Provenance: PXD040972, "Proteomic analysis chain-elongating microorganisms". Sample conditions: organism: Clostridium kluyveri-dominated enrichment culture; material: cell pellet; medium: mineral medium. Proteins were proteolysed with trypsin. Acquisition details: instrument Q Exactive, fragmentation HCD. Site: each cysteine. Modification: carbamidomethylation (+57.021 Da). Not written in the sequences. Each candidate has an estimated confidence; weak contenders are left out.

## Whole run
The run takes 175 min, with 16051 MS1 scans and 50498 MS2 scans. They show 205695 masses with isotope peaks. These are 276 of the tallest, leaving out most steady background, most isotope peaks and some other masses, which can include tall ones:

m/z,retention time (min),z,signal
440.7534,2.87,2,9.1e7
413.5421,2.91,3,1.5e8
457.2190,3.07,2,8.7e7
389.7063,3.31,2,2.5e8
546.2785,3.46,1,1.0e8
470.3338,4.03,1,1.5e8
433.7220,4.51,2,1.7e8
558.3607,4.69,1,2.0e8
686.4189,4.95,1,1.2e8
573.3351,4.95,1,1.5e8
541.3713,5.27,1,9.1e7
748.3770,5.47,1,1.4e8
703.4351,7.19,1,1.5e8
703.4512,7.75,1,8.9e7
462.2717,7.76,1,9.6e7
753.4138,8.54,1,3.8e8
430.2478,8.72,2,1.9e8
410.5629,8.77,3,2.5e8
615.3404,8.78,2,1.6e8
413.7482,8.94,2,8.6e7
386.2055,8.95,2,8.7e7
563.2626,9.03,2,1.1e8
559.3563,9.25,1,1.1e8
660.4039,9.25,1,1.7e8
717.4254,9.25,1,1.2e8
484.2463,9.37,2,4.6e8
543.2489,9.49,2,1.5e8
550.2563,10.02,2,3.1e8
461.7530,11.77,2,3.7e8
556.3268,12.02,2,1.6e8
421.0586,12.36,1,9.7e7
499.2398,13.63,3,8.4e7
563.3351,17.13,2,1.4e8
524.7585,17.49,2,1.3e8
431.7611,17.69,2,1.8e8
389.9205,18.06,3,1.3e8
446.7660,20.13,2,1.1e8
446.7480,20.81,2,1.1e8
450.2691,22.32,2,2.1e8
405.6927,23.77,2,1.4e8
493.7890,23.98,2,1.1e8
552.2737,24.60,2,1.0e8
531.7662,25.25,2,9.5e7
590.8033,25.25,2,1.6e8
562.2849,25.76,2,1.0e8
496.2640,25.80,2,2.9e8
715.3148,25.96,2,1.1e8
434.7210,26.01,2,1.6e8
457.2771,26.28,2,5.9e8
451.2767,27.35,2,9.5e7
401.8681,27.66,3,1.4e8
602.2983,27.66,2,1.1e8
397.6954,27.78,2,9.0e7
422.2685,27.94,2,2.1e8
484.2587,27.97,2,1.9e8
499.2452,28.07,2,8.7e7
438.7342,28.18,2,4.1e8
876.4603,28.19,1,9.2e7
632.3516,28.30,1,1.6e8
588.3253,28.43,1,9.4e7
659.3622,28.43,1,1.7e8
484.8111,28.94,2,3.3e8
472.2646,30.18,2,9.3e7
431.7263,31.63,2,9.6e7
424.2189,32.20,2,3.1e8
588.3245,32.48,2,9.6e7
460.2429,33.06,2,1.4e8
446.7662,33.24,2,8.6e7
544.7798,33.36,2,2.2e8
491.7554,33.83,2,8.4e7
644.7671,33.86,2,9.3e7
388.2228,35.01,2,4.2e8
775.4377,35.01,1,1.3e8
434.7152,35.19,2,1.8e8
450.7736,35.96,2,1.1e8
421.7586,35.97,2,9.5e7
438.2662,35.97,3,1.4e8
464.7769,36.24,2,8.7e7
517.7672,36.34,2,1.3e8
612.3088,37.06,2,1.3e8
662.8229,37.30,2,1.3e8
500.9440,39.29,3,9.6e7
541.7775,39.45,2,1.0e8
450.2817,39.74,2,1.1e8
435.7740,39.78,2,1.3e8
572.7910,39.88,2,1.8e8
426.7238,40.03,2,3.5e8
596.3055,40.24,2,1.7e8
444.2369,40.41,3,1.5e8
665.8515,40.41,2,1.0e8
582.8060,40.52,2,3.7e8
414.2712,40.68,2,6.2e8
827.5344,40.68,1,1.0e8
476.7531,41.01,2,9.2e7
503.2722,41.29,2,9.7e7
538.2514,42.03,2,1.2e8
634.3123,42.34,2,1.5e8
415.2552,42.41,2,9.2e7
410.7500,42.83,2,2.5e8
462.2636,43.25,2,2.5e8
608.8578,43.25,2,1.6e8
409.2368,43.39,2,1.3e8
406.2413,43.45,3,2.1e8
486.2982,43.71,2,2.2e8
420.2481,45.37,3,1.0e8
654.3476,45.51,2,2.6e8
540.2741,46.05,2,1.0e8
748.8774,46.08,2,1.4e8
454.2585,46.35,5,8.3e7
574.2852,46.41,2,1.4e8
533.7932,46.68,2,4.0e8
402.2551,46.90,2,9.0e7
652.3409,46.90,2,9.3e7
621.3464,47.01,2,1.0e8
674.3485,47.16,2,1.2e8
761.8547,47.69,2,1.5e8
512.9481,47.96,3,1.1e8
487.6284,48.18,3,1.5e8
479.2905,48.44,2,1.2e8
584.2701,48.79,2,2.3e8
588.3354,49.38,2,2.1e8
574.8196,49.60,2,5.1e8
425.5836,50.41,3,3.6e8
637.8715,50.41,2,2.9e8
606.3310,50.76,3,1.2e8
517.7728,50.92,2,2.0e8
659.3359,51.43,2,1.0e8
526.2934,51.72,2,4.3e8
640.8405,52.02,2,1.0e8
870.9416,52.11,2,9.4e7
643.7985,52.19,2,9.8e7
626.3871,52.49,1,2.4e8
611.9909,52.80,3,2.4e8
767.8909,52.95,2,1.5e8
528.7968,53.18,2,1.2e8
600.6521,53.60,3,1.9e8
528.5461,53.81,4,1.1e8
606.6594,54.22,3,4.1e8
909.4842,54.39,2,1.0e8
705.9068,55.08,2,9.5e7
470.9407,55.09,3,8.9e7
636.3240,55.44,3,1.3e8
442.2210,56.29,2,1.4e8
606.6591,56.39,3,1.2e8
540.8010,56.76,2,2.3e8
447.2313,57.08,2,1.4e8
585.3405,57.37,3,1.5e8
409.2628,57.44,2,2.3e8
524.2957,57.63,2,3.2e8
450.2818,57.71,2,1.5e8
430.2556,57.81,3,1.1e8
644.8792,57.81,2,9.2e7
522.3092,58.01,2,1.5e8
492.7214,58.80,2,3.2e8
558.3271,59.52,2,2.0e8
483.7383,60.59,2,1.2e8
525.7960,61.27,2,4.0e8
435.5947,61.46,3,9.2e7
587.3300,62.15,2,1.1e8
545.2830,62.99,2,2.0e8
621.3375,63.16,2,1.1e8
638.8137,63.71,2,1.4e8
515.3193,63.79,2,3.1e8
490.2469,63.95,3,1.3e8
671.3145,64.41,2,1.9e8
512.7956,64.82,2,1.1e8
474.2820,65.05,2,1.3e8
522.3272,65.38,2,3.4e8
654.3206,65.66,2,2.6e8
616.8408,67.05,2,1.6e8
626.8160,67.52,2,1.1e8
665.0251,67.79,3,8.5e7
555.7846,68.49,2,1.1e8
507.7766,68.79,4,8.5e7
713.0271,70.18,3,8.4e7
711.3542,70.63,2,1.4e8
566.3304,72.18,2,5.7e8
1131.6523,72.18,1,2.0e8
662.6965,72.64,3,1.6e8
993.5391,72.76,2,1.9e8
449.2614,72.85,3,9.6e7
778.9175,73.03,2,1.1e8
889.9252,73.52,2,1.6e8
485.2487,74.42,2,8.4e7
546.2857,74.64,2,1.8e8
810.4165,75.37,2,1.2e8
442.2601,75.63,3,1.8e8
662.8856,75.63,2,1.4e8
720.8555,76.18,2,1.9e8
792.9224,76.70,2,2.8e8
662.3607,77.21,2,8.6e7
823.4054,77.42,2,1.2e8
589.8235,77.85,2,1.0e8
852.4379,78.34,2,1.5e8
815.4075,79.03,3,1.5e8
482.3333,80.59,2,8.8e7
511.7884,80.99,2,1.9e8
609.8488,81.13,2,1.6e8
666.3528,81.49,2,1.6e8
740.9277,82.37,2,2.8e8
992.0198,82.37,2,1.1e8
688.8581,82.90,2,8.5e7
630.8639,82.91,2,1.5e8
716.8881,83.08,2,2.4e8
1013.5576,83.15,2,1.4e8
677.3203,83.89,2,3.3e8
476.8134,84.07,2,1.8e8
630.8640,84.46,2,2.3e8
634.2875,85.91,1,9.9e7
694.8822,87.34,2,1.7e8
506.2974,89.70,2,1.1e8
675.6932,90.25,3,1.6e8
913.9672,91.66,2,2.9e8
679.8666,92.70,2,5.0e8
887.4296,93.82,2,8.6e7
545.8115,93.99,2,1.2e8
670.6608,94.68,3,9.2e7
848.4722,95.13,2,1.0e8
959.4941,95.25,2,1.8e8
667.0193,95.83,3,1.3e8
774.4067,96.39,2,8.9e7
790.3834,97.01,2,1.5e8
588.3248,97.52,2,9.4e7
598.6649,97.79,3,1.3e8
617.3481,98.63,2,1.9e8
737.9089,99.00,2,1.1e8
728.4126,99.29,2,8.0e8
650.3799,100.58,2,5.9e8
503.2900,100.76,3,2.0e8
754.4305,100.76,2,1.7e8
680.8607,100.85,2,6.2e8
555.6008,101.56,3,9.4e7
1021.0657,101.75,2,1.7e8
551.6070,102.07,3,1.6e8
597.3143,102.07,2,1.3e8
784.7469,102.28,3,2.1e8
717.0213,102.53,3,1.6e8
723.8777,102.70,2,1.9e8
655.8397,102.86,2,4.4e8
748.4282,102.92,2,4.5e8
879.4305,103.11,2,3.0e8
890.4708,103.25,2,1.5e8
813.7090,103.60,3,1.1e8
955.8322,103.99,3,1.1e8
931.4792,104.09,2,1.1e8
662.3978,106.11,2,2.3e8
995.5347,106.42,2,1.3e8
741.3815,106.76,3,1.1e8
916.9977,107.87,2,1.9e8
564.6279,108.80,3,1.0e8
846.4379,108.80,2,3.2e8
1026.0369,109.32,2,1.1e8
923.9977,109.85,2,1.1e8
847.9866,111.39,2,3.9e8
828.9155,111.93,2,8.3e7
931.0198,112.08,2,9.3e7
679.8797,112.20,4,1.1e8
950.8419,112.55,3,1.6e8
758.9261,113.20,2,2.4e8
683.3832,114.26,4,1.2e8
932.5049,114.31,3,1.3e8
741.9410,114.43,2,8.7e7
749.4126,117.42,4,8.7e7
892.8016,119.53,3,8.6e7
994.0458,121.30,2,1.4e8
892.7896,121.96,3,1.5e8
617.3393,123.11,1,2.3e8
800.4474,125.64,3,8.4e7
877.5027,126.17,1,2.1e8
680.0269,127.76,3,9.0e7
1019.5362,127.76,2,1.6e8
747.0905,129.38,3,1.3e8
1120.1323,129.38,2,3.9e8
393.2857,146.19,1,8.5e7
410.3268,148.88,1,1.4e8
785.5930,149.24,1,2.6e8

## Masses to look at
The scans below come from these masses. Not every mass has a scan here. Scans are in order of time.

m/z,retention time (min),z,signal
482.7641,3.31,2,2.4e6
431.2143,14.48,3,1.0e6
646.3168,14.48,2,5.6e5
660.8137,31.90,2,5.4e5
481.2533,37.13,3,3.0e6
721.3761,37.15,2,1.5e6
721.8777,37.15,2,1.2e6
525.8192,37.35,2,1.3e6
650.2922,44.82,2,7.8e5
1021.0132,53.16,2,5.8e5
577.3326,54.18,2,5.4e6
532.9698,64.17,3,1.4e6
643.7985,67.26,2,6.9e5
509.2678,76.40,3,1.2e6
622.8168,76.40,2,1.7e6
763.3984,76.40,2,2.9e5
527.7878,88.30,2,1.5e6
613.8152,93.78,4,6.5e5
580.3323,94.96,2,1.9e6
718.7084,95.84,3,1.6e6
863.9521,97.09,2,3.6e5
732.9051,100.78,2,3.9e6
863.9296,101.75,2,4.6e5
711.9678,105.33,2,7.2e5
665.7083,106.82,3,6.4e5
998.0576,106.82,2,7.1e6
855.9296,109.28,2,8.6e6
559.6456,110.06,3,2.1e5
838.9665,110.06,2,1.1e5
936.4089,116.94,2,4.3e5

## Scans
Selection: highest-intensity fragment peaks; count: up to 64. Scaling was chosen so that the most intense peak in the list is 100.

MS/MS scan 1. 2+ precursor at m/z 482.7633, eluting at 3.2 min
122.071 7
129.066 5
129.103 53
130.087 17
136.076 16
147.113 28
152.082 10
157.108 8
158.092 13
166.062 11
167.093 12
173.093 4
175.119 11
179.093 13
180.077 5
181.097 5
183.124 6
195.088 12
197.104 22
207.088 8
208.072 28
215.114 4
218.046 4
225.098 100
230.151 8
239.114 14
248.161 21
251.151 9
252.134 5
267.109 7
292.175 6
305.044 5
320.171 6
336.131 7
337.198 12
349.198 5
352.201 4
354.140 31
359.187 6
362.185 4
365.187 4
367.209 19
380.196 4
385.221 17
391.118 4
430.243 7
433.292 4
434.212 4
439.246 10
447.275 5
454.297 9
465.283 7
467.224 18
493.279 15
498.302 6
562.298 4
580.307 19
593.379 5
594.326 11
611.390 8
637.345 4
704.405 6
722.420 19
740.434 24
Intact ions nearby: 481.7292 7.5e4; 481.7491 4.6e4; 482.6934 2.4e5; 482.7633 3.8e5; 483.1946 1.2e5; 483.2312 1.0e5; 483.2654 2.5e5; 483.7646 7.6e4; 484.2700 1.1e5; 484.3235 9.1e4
Peak labels:
147.11	y1 +K
248.16	y2 +T
385.22	y3 +H
498.30	y4 +L
611.39	y5 +L
740.43	y6 +E
439.25	y7²⁺ +H
225.10	b2 +SH
354.14	b3 +E
467.22	b4 +L
580.31	b5 +L
359.19	b6²⁺ +H
129.10	y1-H2O
130.09	y1-NH3
230.15	y2-H2O
367.21	y3-H2O
593.38	y5-H2O
722.42	y6-H2O
430.24	y7-H2O²⁺
207.09	b2-H2O
336.13	b3-H2O
562.30	b5-H2O
197.10	a2
239.11	HT internal
251.15	LH internal
267.11	HE internal
352.20	LHT internal
465.28	LLHT internal
493.28	HELL internal
Peptide candidates:
* SHELLHTK: very strong

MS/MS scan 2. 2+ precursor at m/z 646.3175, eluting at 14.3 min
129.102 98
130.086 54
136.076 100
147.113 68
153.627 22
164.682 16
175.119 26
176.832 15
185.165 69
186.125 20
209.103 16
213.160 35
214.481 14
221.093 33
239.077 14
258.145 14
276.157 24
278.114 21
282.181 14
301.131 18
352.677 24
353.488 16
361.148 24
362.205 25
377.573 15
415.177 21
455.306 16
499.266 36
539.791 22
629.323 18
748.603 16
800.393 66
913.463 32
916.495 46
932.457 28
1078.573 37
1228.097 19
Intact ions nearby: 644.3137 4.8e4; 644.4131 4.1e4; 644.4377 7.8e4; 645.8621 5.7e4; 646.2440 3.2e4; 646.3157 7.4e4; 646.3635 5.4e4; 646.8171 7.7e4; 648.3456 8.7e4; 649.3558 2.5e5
Peak labels:
147.11	y1 +K
362.21	y4 +GTG
499.27	y5 +H
800.39	y8 +TAE
221.09	b2 +YG
278.11	b3 +G
129.10	y1-H2O
130.09	y1-NH3
186.13	y2-H2O
361.15	b4-H2O
136.08	imm Y
Peptide candidates:
* YGGTITAEHGTGK: very strong

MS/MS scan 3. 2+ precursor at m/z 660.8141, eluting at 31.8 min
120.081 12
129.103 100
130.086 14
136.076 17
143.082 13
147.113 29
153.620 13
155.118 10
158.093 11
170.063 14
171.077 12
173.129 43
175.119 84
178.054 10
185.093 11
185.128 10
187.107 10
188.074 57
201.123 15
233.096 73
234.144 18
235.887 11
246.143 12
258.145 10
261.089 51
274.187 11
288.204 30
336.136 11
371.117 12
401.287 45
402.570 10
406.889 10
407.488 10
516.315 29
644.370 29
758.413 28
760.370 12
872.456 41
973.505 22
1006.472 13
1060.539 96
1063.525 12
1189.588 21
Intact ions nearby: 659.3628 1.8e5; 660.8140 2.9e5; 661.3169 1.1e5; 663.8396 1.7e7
Peak labels:
175.12	y1 +R
288.20	y2 +I
401.29	y3 +L
516.32	y4 +D
644.37	y5 +Q
758.41	y6 +N
872.46	y7 +N
973.51	y8 +T
1060.54	y9 +S
1189.59	y10 +E
261.09	b2 +ME
158.09	y1-NH3
233.10	a2
Peptide candidates:
* MESTNNQDLIR: very strong

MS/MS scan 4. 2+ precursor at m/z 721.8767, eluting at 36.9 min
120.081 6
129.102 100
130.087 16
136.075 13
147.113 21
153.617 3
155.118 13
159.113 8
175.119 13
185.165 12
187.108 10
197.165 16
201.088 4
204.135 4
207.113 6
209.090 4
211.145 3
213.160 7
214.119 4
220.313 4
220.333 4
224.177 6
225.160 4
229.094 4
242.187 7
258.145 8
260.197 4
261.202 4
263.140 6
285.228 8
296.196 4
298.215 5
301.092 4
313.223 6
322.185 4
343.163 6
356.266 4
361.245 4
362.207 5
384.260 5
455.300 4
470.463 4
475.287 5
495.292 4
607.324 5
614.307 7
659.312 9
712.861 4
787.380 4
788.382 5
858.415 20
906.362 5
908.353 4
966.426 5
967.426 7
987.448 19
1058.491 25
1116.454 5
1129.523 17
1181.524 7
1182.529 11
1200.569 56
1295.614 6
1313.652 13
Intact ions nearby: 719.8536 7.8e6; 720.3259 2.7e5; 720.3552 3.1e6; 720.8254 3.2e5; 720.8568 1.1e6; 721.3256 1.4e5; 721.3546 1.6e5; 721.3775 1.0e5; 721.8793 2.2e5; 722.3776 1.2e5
Peak labels:
175.12	y1 +R
659.31	y5
787.38	y6 +Q
858.42	y7 +A
987.45	y8 +E
1058.49	y9 +A
1129.52	y10 +A
1200.57	y11 +A
1313.65	y12 +I
242.19	b2 +KI
313.22	b3 +A
384.26	b4 +A
455.30	b5 +A
1295.61	y12-H2O
224.18	b2-H2O
225.16	b2-NH3
296.20	b3-NH3
285.23	a3
356.27	a4
712.86	precursor-NH3²⁺
201.09	AE internal
214.12	AAA internal
343.16	AAAE internal
120.08	imm F
136.08	imm Y
788.38	y6 13C
Peptide candidates:
* KIAAAEAQSSFYR isolated at M+1: very strong

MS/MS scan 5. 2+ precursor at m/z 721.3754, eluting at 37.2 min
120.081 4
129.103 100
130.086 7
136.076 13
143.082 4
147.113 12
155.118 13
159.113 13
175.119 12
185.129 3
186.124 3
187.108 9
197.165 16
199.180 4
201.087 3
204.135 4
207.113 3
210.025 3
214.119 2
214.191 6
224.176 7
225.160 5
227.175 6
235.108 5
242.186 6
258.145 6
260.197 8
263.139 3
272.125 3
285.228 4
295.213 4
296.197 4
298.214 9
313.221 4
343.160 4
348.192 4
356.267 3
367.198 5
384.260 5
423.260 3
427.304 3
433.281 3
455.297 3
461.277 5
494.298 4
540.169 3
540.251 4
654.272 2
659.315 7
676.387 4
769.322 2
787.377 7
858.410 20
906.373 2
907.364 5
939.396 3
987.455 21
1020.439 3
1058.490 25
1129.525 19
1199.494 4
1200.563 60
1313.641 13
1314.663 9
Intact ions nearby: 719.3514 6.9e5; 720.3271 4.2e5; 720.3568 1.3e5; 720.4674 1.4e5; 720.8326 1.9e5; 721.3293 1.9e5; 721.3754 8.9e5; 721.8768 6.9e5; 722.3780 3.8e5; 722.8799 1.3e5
Peak labels:
175.12	y1 +R
659.32	y5
787.38	y6 +Q
858.41	y7 +A
987.46	y8 +E
1058.49	y9 +A
1129.53	y10 +A
1200.56	y11 +A
1313.64	y12 +I
242.19	b2 +KI
313.22	b3 +A
384.26	b4 +A
455.30	b5 +A
224.18	b2-H2O
225.16	b2-NH3
295.21	b3-H2O
296.20	b3-NH3
214.19	a2
285.23	a3
356.27	a4
427.30	a5
143.08	AA internal
185.13	IA internal
201.09	AE internal
207.11	SF-CO internal
214.12	AAA internal
235.11	SF internal
272.13	AAE internal
343.16	AAAE internal
120.08	imm F
136.08	imm Y
Peptide candidates:
* KIAAAEAQSSFYR: very strong

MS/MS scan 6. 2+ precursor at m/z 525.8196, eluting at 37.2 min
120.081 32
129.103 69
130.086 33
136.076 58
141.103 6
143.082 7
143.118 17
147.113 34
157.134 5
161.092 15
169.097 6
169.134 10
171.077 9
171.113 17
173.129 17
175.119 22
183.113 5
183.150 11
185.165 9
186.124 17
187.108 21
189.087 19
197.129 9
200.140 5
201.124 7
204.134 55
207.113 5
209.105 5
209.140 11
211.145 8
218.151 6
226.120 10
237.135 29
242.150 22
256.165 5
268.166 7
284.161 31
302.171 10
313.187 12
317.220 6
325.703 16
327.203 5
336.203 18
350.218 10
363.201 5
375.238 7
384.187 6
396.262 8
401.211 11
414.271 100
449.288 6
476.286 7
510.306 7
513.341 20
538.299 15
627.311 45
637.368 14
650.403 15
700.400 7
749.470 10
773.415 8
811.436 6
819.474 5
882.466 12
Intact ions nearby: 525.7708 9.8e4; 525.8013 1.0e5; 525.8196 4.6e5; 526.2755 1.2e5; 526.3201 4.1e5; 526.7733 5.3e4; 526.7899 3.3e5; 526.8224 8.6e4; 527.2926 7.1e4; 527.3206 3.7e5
Peak labels:
147.11	y1 +K
204.13	y2 +G
317.22	y3 +I
414.27	y4 +P
513.34	y5 +V
650.40	y6 +H
325.70	y6²⁺
749.47	y7 +V
375.24	y7²⁺
189.09	b2 +TS
302.17	b3 +I
538.30	b5 +VH
637.37	b6 +V
129.10	y1-H2O
130.09	y1-NH3
186.12	y2-H2O
187.11	y2-NH3
396.26	y4-H2O
171.08	b2-H2O
284.16	b3-H2O
161.09	a2
510.31	a5
143.12	IG-CO internal
169.13	VP-CO internal
171.11	IG internal
173.13	SI-CO internal
183.11	SI-H2O internal
183.15	PI-CO internal
197.13	VP internal
201.12	SI internal
209.14	VH-CO internal
211.15	PI internal
237.14	VH internal
268.17	PIG internal
336.20	VHV internal
350.22	IVH internal
449.29	IVHV internal
Peptide candidates:
* TSIVHVPIGK: very strong

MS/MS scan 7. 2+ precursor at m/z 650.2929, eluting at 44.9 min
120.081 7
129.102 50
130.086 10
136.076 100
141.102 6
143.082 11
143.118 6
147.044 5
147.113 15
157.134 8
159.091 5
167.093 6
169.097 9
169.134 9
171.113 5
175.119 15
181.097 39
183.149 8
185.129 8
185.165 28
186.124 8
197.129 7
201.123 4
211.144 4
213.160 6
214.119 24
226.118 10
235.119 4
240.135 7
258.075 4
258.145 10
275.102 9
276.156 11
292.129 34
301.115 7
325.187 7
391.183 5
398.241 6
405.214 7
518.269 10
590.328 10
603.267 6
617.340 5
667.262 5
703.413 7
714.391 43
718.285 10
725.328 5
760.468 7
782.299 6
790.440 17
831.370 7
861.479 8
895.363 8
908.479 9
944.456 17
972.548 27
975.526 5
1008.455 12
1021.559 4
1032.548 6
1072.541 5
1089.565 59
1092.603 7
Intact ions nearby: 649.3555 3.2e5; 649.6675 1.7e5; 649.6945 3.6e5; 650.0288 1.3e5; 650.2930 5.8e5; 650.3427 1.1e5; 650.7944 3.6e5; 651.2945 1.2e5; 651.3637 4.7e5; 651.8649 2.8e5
Peak labels:
147.11	y1 +K
276.16	y2 +E
391.18	y3 +D
667.26	y5 +M[Oxidation]E
1008.46	y8 +LID
292.13	b2 +YQ
405.21	b3 +L
129.10	y1-H2O
130.09	y1-NH3
258.15	y2-H2O
603.27	y5-CH4SO
718.29	y6-CH4SO
831.37	y7-CH4SO
944.46	y8-CH4SO
275.10	b2-NH3
136.08	imm Y
Peptide candidates:
* YQLIDM[Oxidation]EDEK: very strong

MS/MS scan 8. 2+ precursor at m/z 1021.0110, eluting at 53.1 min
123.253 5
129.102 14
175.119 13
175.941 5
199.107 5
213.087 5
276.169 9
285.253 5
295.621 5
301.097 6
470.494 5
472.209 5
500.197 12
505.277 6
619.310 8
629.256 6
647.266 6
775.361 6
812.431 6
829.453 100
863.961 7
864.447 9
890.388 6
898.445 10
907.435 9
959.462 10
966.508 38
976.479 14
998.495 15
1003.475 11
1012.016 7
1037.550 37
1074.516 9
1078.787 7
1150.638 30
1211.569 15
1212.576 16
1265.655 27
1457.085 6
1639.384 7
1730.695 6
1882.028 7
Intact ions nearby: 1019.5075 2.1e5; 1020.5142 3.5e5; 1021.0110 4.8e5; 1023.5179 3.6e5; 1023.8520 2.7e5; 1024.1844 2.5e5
Peak labels:
175.12	y1 +R
276.17	y2 +T
505.28	y4 +TQ
619.31	y5 +N
829.45	y7 +PI
966.51	y8 +H
1037.55	y9 +A
1150.64	y10 +I
1265.66	y11 +D
863.96	y15²⁺
199.11	b2 +TP
500.20	b5 +DGE
647.27	b6 +F
775.36	b7 +K
890.39	b8 +D
1003.48	b9 +I
1074.52	b10 +A
1211.57	b11 +H
812.43	y7-NH3
629.26	b6-H2O
1012.02	precursor-NH3²⁺
213.09	PD internal
1212.58	b11 13C
Peptide candidates:
* TPDGEFKDIAHPINTQTR isolated at M+1: very strong

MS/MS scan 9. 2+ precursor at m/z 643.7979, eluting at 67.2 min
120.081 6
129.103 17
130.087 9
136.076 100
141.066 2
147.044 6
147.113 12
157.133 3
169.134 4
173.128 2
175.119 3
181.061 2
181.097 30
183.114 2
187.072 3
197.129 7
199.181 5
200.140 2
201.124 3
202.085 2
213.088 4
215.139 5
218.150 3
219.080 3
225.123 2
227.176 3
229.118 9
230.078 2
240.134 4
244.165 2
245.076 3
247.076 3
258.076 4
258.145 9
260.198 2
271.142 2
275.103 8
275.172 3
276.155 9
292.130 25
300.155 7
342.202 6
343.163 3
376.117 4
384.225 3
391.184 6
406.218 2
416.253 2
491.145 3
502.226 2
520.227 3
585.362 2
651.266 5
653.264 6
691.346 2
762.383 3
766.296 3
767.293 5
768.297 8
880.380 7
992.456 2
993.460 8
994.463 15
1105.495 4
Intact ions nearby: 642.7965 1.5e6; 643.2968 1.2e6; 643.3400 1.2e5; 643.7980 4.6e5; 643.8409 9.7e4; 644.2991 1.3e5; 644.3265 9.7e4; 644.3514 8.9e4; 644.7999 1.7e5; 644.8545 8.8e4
Peak labels:
147.11	y1 +K
276.16	y2 +E
391.18	y3 +D
520.23	y4 +E
651.27	y5 +M
766.30	y6 +D
992.46	y8 +LI
292.13	b2 +YQ
129.10	y1-H2O
130.09	y1-NH3
258.15	y2-H2O
275.10	b2-NH3
199.18	LI-CO internal
201.12	ID-CO internal
219.08	DM-CO internal
227.18	LI internal
229.12	ID internal
245.08	ED internal
247.08	DM internal
342.20	LID internal
376.12	DME internal
491.15	DMED internal
136.08	imm Y
767.29	y6 13C
768.30	y6 13C2
993.46	y8 13C
994.46	y8 13C2
Peptide candidates:
* YQLIDMEDEK isolated at M+3: very strong

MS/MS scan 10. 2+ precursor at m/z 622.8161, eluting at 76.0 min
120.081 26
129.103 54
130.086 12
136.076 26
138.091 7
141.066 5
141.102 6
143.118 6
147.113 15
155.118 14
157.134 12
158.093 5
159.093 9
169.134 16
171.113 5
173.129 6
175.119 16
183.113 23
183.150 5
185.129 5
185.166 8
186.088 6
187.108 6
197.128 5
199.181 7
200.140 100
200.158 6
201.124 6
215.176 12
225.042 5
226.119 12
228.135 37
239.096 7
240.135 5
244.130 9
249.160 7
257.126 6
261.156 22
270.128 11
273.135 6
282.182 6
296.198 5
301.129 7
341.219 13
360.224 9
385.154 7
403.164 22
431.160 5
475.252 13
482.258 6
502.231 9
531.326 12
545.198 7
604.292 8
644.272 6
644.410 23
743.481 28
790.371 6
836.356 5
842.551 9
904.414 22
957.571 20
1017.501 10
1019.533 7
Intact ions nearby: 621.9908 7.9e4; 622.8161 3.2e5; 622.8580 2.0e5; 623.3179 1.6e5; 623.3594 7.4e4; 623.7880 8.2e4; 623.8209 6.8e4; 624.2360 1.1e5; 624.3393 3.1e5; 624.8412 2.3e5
Peak labels:
147.11	y1 +K
261.16	y2 +N
360.22	y3 +V
475.25	y4 +D
604.29	y5 +E
790.37	y6 +W
904.41	y7 +N
1017.50	y8 +I
228.14	b2 +NL
341.22	b3 +I
129.10	y1-H2O
130.09	y1-NH3
244.13	y2-NH3
200.14	a2
431.16	WED internal
545.20	NWED internal
159.09	imm W
Peptide candidates:
* NLINWEDVNK: very strong

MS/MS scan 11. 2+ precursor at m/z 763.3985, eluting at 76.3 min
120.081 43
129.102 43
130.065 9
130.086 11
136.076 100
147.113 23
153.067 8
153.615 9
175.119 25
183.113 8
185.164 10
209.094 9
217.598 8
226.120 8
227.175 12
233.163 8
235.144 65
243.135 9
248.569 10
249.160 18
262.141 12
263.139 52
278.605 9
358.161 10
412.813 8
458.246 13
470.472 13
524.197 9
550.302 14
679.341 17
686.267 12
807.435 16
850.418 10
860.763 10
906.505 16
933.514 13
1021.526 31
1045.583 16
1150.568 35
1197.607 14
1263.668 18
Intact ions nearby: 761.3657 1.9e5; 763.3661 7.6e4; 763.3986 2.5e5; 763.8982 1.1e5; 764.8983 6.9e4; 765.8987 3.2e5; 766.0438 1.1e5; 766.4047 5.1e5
Peak labels:
175.12	y1 +R
550.30	y4 +EFV
679.34	y5 +E
807.44	y6 +K
906.51	y7 +V
1021.53	y8 +D
1150.57	y9 +E
1263.67	y10 +I
263.14	b2 +VY
235.14	a2
243.14	IE internal
358.16	IED internal
120.08	imm F
136.08	imm Y
Peptide candidates:
* VYIEDVKEEFVR: very strong

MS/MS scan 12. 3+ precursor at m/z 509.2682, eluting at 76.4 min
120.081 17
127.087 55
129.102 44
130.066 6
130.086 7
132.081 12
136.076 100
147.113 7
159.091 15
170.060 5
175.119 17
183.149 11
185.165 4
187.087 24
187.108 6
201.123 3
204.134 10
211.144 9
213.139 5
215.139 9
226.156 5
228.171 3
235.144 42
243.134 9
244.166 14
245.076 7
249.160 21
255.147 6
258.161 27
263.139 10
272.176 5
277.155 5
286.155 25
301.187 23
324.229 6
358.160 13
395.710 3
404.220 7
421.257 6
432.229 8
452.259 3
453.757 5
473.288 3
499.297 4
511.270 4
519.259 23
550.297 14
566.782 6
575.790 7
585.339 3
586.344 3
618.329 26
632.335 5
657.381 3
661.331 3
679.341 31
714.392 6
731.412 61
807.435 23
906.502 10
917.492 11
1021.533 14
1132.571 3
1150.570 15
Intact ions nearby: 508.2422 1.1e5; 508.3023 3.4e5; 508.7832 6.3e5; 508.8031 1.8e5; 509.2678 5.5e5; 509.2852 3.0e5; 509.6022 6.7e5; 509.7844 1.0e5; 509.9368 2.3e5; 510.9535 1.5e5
Same neutral mass as scan 11, at another charge and at about the same time. Shared peaks include that scan's b2, y1, y4, y5, y6, y7, y8 and y9.
Peak labels:
175.12	y1 +R
421.26	y3 +FV
550.30	y4 +E
679.34	y5 +E
807.44	y6 +K
404.22	y6²⁺
906.50	y7 +V
453.76	y7²⁺
1021.53	y8 +D
511.27	y8²⁺
1150.57	y9 +E
575.79	y9²⁺
632.34	y10²⁺ +I
263.14	b2 +VY
661.33	y5-H2O
395.71	y6-NH3²⁺
1132.57	y9-H2O
566.78	y9-H2O²⁺
235.14	a2
358.16	IED internal
120.08	imm F
136.08	imm Y
Peptide candidates:
* VYIEDVKEEFVR: very strong

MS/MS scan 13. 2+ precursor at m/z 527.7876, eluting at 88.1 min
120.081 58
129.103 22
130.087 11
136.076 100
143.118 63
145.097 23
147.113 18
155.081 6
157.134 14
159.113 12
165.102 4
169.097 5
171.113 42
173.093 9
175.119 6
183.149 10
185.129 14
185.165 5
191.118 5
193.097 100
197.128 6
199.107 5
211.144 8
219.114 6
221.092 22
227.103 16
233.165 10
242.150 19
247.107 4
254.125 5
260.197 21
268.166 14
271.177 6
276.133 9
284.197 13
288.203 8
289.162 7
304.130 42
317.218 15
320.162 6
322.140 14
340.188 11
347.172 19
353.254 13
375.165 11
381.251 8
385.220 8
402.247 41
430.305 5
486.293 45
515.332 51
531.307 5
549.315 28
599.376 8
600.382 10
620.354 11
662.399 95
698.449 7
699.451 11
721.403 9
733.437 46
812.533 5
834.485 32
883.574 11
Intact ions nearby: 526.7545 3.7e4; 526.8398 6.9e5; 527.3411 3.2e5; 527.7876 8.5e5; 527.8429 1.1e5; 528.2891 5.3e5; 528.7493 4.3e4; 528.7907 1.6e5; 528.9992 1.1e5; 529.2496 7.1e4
Peak labels:
288.20	y2 +RI
402.25	y3 +N
515.33	y4 +L
662.40	y5 +F
733.44	y6 +A
834.49	y7 +T
221.09	b2 +GY
322.14	b3 +T
271.18	y2-NH3
385.22	y3-NH3
304.13	b3-H2O
375.17	b4-H2O
193.10	a2
145.10	TA-CO internal
155.08	TA-H2O internal
173.09	TA internal
191.12	AF-CO internal
219.11	AF internal
320.16	TAF internal
531.31	FLNR internal
120.08	imm F
136.08	imm Y
Peptide candidates:
* GYTAFLNRI: very strong

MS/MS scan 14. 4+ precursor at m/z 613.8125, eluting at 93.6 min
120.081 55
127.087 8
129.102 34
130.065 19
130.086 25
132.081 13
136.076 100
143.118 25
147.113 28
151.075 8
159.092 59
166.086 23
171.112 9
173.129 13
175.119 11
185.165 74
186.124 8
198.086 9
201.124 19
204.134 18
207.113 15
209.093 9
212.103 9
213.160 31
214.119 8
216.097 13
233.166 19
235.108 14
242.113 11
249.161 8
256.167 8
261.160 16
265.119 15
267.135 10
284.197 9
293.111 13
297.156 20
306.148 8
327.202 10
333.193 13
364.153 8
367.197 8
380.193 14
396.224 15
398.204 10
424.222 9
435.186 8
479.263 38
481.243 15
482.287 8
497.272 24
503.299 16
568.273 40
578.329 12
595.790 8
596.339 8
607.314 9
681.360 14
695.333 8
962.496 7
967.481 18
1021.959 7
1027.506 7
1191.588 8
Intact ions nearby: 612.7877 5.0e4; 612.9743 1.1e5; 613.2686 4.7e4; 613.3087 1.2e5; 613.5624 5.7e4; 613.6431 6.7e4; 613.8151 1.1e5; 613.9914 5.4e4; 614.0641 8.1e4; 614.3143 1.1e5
Peak labels:
147.11	y1 +K
204.13	y2 +G
367.20	y3 +Y
424.22	y4 +G
481.24	y5 +G
568.27	y6 +S
681.36	y7 +L
607.31	b10²⁺
129.10	y1-H2O
130.09	y1-NH3
186.12	y2-H2O
201.12	a2
327.20	LVN internal
136.08	imm Y
159.09	imm W
Peptide candidates:
* IDKHNTEVYLVNTGWLSGGYGK isolated at M+1: strong
* IDKHNTEVYLVN[Deamidated]TGWLSGGYGK: very weak

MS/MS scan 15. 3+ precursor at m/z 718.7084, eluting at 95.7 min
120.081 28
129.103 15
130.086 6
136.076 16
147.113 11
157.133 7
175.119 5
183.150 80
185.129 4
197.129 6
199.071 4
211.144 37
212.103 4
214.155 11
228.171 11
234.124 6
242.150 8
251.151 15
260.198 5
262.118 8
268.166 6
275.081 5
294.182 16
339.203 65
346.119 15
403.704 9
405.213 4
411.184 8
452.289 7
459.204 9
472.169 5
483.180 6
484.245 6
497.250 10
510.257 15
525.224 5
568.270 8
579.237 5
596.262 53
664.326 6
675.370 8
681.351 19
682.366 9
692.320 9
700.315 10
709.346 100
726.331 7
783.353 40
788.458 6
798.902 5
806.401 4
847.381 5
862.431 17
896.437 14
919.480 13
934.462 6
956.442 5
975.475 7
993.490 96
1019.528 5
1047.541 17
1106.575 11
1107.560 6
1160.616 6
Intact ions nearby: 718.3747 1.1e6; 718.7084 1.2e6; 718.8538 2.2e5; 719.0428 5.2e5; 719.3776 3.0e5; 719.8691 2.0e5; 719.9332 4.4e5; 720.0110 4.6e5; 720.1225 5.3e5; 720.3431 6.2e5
Peak labels:
147.11	y1 +K
294.18	y2 +F
510.26	y4 +SE
726.33	y6 +SE
783.35	y7 +G
896.44	y8 +I
993.49	y9 +P
497.25	y9²⁺
1106.58	y10 +I
251.15	b2 +LH
411.18	b3 +C
525.22	b4 +N
596.26	b5 +A
709.35	b6 +I
806.40	b7 +P
403.70	b7²⁺
919.48	b8 +I
1047.54	b9 +Q
1160.62	b10 +I
129.10	y1-H2O
130.09	y1-NH3
405.21	y3-H2O
975.48	y9-H2O
579.24	b5-NH3
692.32	b6-NH3
568.27	a5
681.35	a6
157.13	AI-CO internal
183.15	IP-CO internal
185.13	AI internal
211.14	IP internal
214.16	IQ-CO internal
242.15	IQ internal
268.17	PIG internal
275.08	CN internal
339.20	PIQ internal
346.12	CNA internal
452.29	IPIQ internal
459.20	CNAI internal
483.18	HCNA internal
120.08	imm F
Peptide candidates:
* LHCNAIPIQIPIGSESEFK isolated at M+1: very strong

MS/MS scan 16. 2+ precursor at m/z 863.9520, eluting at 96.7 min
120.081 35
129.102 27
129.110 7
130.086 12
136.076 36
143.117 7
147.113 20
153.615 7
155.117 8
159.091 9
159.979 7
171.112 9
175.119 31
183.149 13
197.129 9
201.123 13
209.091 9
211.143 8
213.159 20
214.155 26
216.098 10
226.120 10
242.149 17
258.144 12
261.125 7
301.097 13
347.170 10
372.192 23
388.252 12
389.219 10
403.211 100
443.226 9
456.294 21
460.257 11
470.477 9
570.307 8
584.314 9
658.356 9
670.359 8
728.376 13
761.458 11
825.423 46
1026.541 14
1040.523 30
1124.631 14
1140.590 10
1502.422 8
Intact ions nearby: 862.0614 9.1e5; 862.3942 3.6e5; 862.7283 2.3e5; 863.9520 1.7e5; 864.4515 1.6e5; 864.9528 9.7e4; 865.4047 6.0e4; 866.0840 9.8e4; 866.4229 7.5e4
Peak labels:
175.12	y1 +R
403.21	y3 +PM
728.38	y6 +PID
825.42	y7 +P
1040.52	y9 +TN
242.15	b2 +QL
389.22	b3 +F
460.26	b4 +A
372.19	b3-NH3
443.23	b4-NH3
670.36	b6-NH3
214.16	a2
183.15	PI-CO internal
201.12	VT internal
211.14	PI internal
216.10	TN internal
347.17	FAQ internal
120.08	imm F
Peptide candidates:
* QLFAQVTNPPIDPMR: very strong

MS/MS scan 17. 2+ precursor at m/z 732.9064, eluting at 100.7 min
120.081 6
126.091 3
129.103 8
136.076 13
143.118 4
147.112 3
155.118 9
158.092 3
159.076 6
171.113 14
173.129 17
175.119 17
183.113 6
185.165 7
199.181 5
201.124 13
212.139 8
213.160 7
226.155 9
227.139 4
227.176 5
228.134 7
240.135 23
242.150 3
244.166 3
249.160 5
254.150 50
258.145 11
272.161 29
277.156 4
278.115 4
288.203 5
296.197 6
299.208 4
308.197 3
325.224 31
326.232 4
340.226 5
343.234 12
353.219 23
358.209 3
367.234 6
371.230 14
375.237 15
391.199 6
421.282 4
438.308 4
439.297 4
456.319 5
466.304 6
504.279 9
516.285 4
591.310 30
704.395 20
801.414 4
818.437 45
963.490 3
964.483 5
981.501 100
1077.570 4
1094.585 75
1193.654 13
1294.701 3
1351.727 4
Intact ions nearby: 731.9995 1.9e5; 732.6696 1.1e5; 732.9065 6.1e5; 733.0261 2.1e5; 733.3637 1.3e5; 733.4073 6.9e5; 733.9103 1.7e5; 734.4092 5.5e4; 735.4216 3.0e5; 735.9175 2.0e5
Peak labels:
175.12	y1 +R
288.20	y2 +L
375.24	y3 +S
504.28	y4 +E
591.31	y5 +S
704.40	y6 +L
818.44	y7 +N
981.50	y8 +Y
1094.59	y9 +L
1193.65	y10 +V
1294.70	y11 +T
1351.73	y12 +G
171.11	b2 +LG
272.16	b3 +T
371.23	b4 +V
158.09	y1-NH3
358.21	y3-NH3
801.41	y7-NH3
963.49	y8-H2O
964.48	y8-NH3
254.15	b3-H2O
353.22	b4-H2O
466.30	b5-H2O
143.12	a2
244.17	a3
343.23	a4
159.08	GT internal
173.13	TV-CO internal
183.11	TV-H2O internal
185.17	VL-CO internal
201.12	TV internal
213.16	VL internal
228.13	NL internal
240.14	GTV-H2O internal
249.16	LY-CO internal
258.15	GTV internal
277.16	LY internal
278.12	YN internal
391.20	LYN internal
136.08	imm Y
Peptide candidates:
* LGTVLYNLSESLR: very strong

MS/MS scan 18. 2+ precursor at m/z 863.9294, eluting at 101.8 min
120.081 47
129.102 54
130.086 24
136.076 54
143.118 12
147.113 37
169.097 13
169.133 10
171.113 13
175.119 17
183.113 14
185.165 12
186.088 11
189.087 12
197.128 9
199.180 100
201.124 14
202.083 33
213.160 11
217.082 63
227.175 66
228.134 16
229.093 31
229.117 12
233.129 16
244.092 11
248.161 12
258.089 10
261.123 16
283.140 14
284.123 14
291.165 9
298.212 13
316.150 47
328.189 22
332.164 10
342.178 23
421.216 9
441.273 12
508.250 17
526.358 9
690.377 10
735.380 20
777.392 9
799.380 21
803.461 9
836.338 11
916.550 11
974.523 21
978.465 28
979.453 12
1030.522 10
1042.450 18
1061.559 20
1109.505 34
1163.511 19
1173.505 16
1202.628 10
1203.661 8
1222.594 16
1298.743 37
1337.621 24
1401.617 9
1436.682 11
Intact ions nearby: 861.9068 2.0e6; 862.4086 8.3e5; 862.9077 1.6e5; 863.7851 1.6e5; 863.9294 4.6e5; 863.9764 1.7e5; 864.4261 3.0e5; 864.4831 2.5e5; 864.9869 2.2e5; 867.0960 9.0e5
Peak labels:
175.12	y1 +R
799.38	y7
1042.45	y9 +NE
1173.51	y10 +M
1401.62	y12 +DL
227.18	b2 +LI
441.27	b4 +VD
508.25	y4-CH4SO
735.38	y7-CH4SO
978.47	y9-CH4SO
1109.51	y10-CH4SO
1222.59	y11-CH4SO
1337.62	y12-CH4SO
1436.68	y13-CH4SO
199.18	a2
228.13	GGL internal
244.09	EGG internal
328.19	IVD internal
136.08	imm Y
Peptide candidates:
* LIVDLMNEGGLSYM[Oxidation]R: very strong
Likely interfering peptide: SEVLPGEVLLNTNLTK (2+, m/z 863.98): y1 147.11, b2 217.08, y2 248.16, b3 316.15, y6 690.38, y7 803.46, y8 916.55

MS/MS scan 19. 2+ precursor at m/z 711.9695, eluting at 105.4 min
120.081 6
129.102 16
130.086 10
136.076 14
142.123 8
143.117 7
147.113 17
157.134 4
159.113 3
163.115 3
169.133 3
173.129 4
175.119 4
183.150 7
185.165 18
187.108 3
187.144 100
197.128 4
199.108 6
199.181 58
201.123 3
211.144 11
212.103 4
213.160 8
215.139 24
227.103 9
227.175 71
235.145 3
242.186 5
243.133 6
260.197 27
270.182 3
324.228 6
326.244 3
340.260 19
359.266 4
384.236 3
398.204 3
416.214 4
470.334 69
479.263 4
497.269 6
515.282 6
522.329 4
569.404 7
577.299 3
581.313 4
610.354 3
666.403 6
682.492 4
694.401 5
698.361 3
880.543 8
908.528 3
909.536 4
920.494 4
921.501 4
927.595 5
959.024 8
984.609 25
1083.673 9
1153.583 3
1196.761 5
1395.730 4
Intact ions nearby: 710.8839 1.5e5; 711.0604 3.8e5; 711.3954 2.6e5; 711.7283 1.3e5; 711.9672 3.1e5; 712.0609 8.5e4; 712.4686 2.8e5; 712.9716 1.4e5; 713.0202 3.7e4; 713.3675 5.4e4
Peak labels:
147.11	y1 +K
260.20	y2 +I
470.33	y4 +PI
569.40	y5 +V
682.49	y6 +L
927.60	y9 +GST
984.61	y10 +G
1083.67	y11 +V
1196.76	y12 +L
227.18	b2 +II
340.26	b3 +L
129.10	y1-H2O
130.09	y1-NH3
242.19	y2-H2O
199.18	a2
169.13	VP-CO internal
183.15	PI-CO internal
185.17	LV-CO internal
187.14	TL-CO internal
197.13	VP internal
211.14	PI internal
213.16	LV internal
215.14	TL internal
270.18	LVG internal
324.23	PII internal
326.24	ILV internal
Peptide candidates:
* IILVGGSTLVPIIK: very strong

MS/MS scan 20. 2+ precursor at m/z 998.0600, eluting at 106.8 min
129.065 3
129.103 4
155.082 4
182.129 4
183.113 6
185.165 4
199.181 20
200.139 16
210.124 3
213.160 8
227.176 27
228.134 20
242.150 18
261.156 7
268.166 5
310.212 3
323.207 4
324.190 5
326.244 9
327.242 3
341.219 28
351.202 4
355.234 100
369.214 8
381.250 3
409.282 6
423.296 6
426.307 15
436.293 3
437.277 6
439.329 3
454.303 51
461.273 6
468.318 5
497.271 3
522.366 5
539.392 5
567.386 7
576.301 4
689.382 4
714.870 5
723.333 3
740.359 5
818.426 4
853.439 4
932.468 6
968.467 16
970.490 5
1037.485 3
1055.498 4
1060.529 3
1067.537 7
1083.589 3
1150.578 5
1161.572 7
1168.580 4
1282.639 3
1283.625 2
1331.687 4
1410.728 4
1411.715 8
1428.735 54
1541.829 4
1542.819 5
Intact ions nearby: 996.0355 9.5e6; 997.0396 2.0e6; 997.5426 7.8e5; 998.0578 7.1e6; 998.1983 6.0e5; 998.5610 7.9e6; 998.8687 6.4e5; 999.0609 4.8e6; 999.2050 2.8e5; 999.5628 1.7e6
Peak labels:
261.16	y2 +NK
461.27	y4 +SI
576.30	y5 +D
689.38	y6 +L
818.43	y7 +E
932.47	y8 +N
1060.53	y9 +Q
1161.57	y10 +T
1331.69	y12 +GL
1428.74	y13 +P
714.87	y13²⁺
1541.83	y14 +I
227.18	b2 +LL
355.23	b3 +Q
454.30	b4 +V
567.39	b5 +I
129.10	y1-H2O
1410.73	y13-H2O
1411.72	y13-NH3
436.29	b4-H2O
437.28	b4-NH3
199.18	a2
327.24	a3
426.31	a4
539.39	a5
155.08	PG internal
185.17	VI-CO internal
200.14	QV-CO internal
213.16	VI internal
228.13	QV internal
242.15	LQ internal
268.17	IPG internal
310.21	VIP internal
341.22	LQV internal
369.21	PGLT internal
381.25	IPGL internal
497.27	PGLTQ internal
1542.82	y14 13C
Peptide candidates:
* LLQVIPGLTQNELDSINK: very strong

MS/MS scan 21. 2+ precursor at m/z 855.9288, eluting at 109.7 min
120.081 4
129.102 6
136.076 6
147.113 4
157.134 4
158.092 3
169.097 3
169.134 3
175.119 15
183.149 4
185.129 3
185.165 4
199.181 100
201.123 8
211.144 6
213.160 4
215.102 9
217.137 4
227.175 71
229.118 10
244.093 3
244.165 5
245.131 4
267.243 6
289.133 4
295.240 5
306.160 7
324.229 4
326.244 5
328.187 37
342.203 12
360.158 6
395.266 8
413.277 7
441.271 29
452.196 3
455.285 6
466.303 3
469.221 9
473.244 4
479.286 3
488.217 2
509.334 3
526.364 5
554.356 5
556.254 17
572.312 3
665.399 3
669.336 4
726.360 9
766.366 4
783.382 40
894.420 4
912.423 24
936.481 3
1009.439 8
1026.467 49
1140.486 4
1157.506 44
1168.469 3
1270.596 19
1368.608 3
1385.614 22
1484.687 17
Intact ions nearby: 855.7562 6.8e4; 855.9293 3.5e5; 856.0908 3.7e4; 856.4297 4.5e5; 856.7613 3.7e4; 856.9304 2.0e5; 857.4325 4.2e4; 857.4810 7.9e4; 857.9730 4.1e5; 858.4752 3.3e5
Compared with scan 18, this peptide measures about 16.00 Da lighter. The peaks in common include scan 18's b2, b4 and y1. Moved by the same mass: scan 18's y7 to 783.38, y9 to 1026.47, y10 to 1157.51, y12 to 1385.61.
Peak labels:
175.12	y1 +R
306.16	y2 +M
469.22	y3 +Y
556.25	y4 +S
669.34	y5 +L
726.36	y6 +G
783.38	y7 +G
912.42	y8 +E
1026.47	y9 +N
1157.51	y10 +M
1270.60	y11 +L
1385.61	y12 +D
1484.69	y13 +V
227.18	b2 +LI
326.24	b3 +V
441.27	b4 +D
554.36	b5 +L
158.09	y1-NH3
289.13	y2-NH3
452.20	y3-NH3
894.42	y8-H2O
1009.44	y9-NH3
1140.49	y10-NH3
199.18	a2
413.28	a4
185.17	IV-CO internal
201.12	LS internal
213.16	IV internal
215.10	VD internal
217.14	LM-CO internal
229.12	DL internal
244.09	NE internal
245.13	LM internal
328.19	IVD internal
360.16	DLM internal
488.22	LMNE internal
136.08	imm Y
Peptide candidates:
* LIVDLMNEGGLSYMR: very strong

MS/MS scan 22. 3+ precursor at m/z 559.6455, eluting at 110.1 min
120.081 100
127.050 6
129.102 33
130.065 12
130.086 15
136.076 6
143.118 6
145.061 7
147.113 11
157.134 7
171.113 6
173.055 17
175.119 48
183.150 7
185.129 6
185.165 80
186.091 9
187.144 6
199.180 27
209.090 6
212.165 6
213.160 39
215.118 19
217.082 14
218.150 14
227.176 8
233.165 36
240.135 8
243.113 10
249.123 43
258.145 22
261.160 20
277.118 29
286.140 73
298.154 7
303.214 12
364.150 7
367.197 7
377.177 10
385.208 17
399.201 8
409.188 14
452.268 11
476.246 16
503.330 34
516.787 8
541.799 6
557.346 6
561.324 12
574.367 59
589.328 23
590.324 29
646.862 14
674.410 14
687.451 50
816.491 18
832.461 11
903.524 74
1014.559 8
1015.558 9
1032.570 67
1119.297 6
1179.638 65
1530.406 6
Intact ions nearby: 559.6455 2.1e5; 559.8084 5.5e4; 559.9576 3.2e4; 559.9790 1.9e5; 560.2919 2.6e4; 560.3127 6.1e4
Peak labels:
175.12	y1 +R
303.21	y2 +K
503.33	y4 +SL
574.37	y5 +A
687.45	y6 +L
816.49	y7 +E
903.52	y8 +S
452.27	y8²⁺
1032.57	y9 +E
516.79	y9²⁺
1179.64	y10 +F
590.32	y10²⁺
646.86	y11²⁺ +I
173.06	b2 +DG
286.14	b3 +I
385.21	b4 +V
557.35	y5-NH3
1014.56	y9-H2O
367.20	b4-H2O
145.06	a2
258.15	a3
143.12	GI-CO internal
157.13	LA-CO internal
171.11	GI internal
185.13	LA internal
185.17	IV-CO internal
213.16	IV internal
217.08	ES internal
233.17	IF-CO internal
249.12	FE-CO internal
261.16	IF internal
277.12	FE internal
364.15	FES internal
120.08	imm F
1015.56	y9-H2O 13C
Peptide candidates:
* DGIVIFESELASLKR: very strong

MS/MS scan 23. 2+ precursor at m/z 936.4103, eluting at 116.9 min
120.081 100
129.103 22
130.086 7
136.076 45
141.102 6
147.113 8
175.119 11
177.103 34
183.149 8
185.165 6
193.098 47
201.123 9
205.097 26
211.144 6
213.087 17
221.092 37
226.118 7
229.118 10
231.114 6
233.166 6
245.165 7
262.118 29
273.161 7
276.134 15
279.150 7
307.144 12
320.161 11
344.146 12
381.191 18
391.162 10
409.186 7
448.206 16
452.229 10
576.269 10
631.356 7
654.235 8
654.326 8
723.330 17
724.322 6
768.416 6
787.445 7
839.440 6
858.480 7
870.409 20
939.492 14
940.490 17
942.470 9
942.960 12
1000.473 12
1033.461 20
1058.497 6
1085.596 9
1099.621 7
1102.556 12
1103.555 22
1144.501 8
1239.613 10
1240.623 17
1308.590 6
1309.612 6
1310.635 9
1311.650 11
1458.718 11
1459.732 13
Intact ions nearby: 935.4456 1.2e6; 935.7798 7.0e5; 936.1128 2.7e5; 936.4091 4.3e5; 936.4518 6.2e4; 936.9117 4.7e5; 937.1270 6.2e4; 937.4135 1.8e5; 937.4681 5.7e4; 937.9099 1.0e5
Peak labels:
147.11	y1 +K
448.21	y4 +DAD
576.27	y5 +Q
723.33	y6 +F
870.41	y7 +F
1033.46	y8 +Y
1308.59	y10 +FQ
221.09	b2 +GY
320.16	b3 +V
129.10	y1-H2O
130.09	y1-NH3
1144.50	y9-NH3
193.10	a2
344.15	VED internal
391.16	DFQ internal
120.08	imm F
136.08	imm Y
Peptide candidates:
* GYVEDFQYFFQDADK: very strong

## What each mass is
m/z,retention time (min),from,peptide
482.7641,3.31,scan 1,SHELLHTK
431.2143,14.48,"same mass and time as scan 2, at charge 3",YGGTITAEHGTGK
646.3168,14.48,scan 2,YGGTITAEHGTGK
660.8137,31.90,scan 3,MESTNNQDLIR
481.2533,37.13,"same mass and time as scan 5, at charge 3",KIAAAEAQSSFYR
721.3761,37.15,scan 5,KIAAAEAQSSFYR
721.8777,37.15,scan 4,KIAAAEAQSSFYR isolated at M+1
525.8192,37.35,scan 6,TSIVHVPIGK
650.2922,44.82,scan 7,YQLIDM[Oxidation]EDEK
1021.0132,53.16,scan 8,TPDGEFKDIAHPINTQTR isolated at M+1
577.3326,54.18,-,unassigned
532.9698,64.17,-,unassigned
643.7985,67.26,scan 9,YQLIDMEDEK isolated at M+3
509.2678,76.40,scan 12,VYIEDVKEEFVR
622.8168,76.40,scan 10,NLINWEDVNK
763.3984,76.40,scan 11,VYIEDVKEEFVR
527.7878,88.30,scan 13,GYTAFLNRI
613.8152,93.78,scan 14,IDKHNTEVYLVNTGWLSGGYGK isolated at M+1
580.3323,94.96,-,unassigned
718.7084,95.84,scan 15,LHCNAIPIQIPIGSESEFK isolated at M+1
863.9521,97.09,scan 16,QLFAQVTNPPIDPMR
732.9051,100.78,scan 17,LGTVLYNLSESLR
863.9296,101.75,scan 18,LIVDLMNEGGLSYM[Oxidation]R
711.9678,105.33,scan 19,IILVGGSTLVPIIK
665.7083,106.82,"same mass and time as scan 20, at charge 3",LLQVIPGLTQNELDSINK
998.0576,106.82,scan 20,LLQVIPGLTQNELDSINK
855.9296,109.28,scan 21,LIVDLMNEGGLSYMR
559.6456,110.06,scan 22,DGIVIFESELASLKR
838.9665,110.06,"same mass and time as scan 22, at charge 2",DGIVIFESELASLKR
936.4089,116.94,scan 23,GYVEDFQYFFQDADK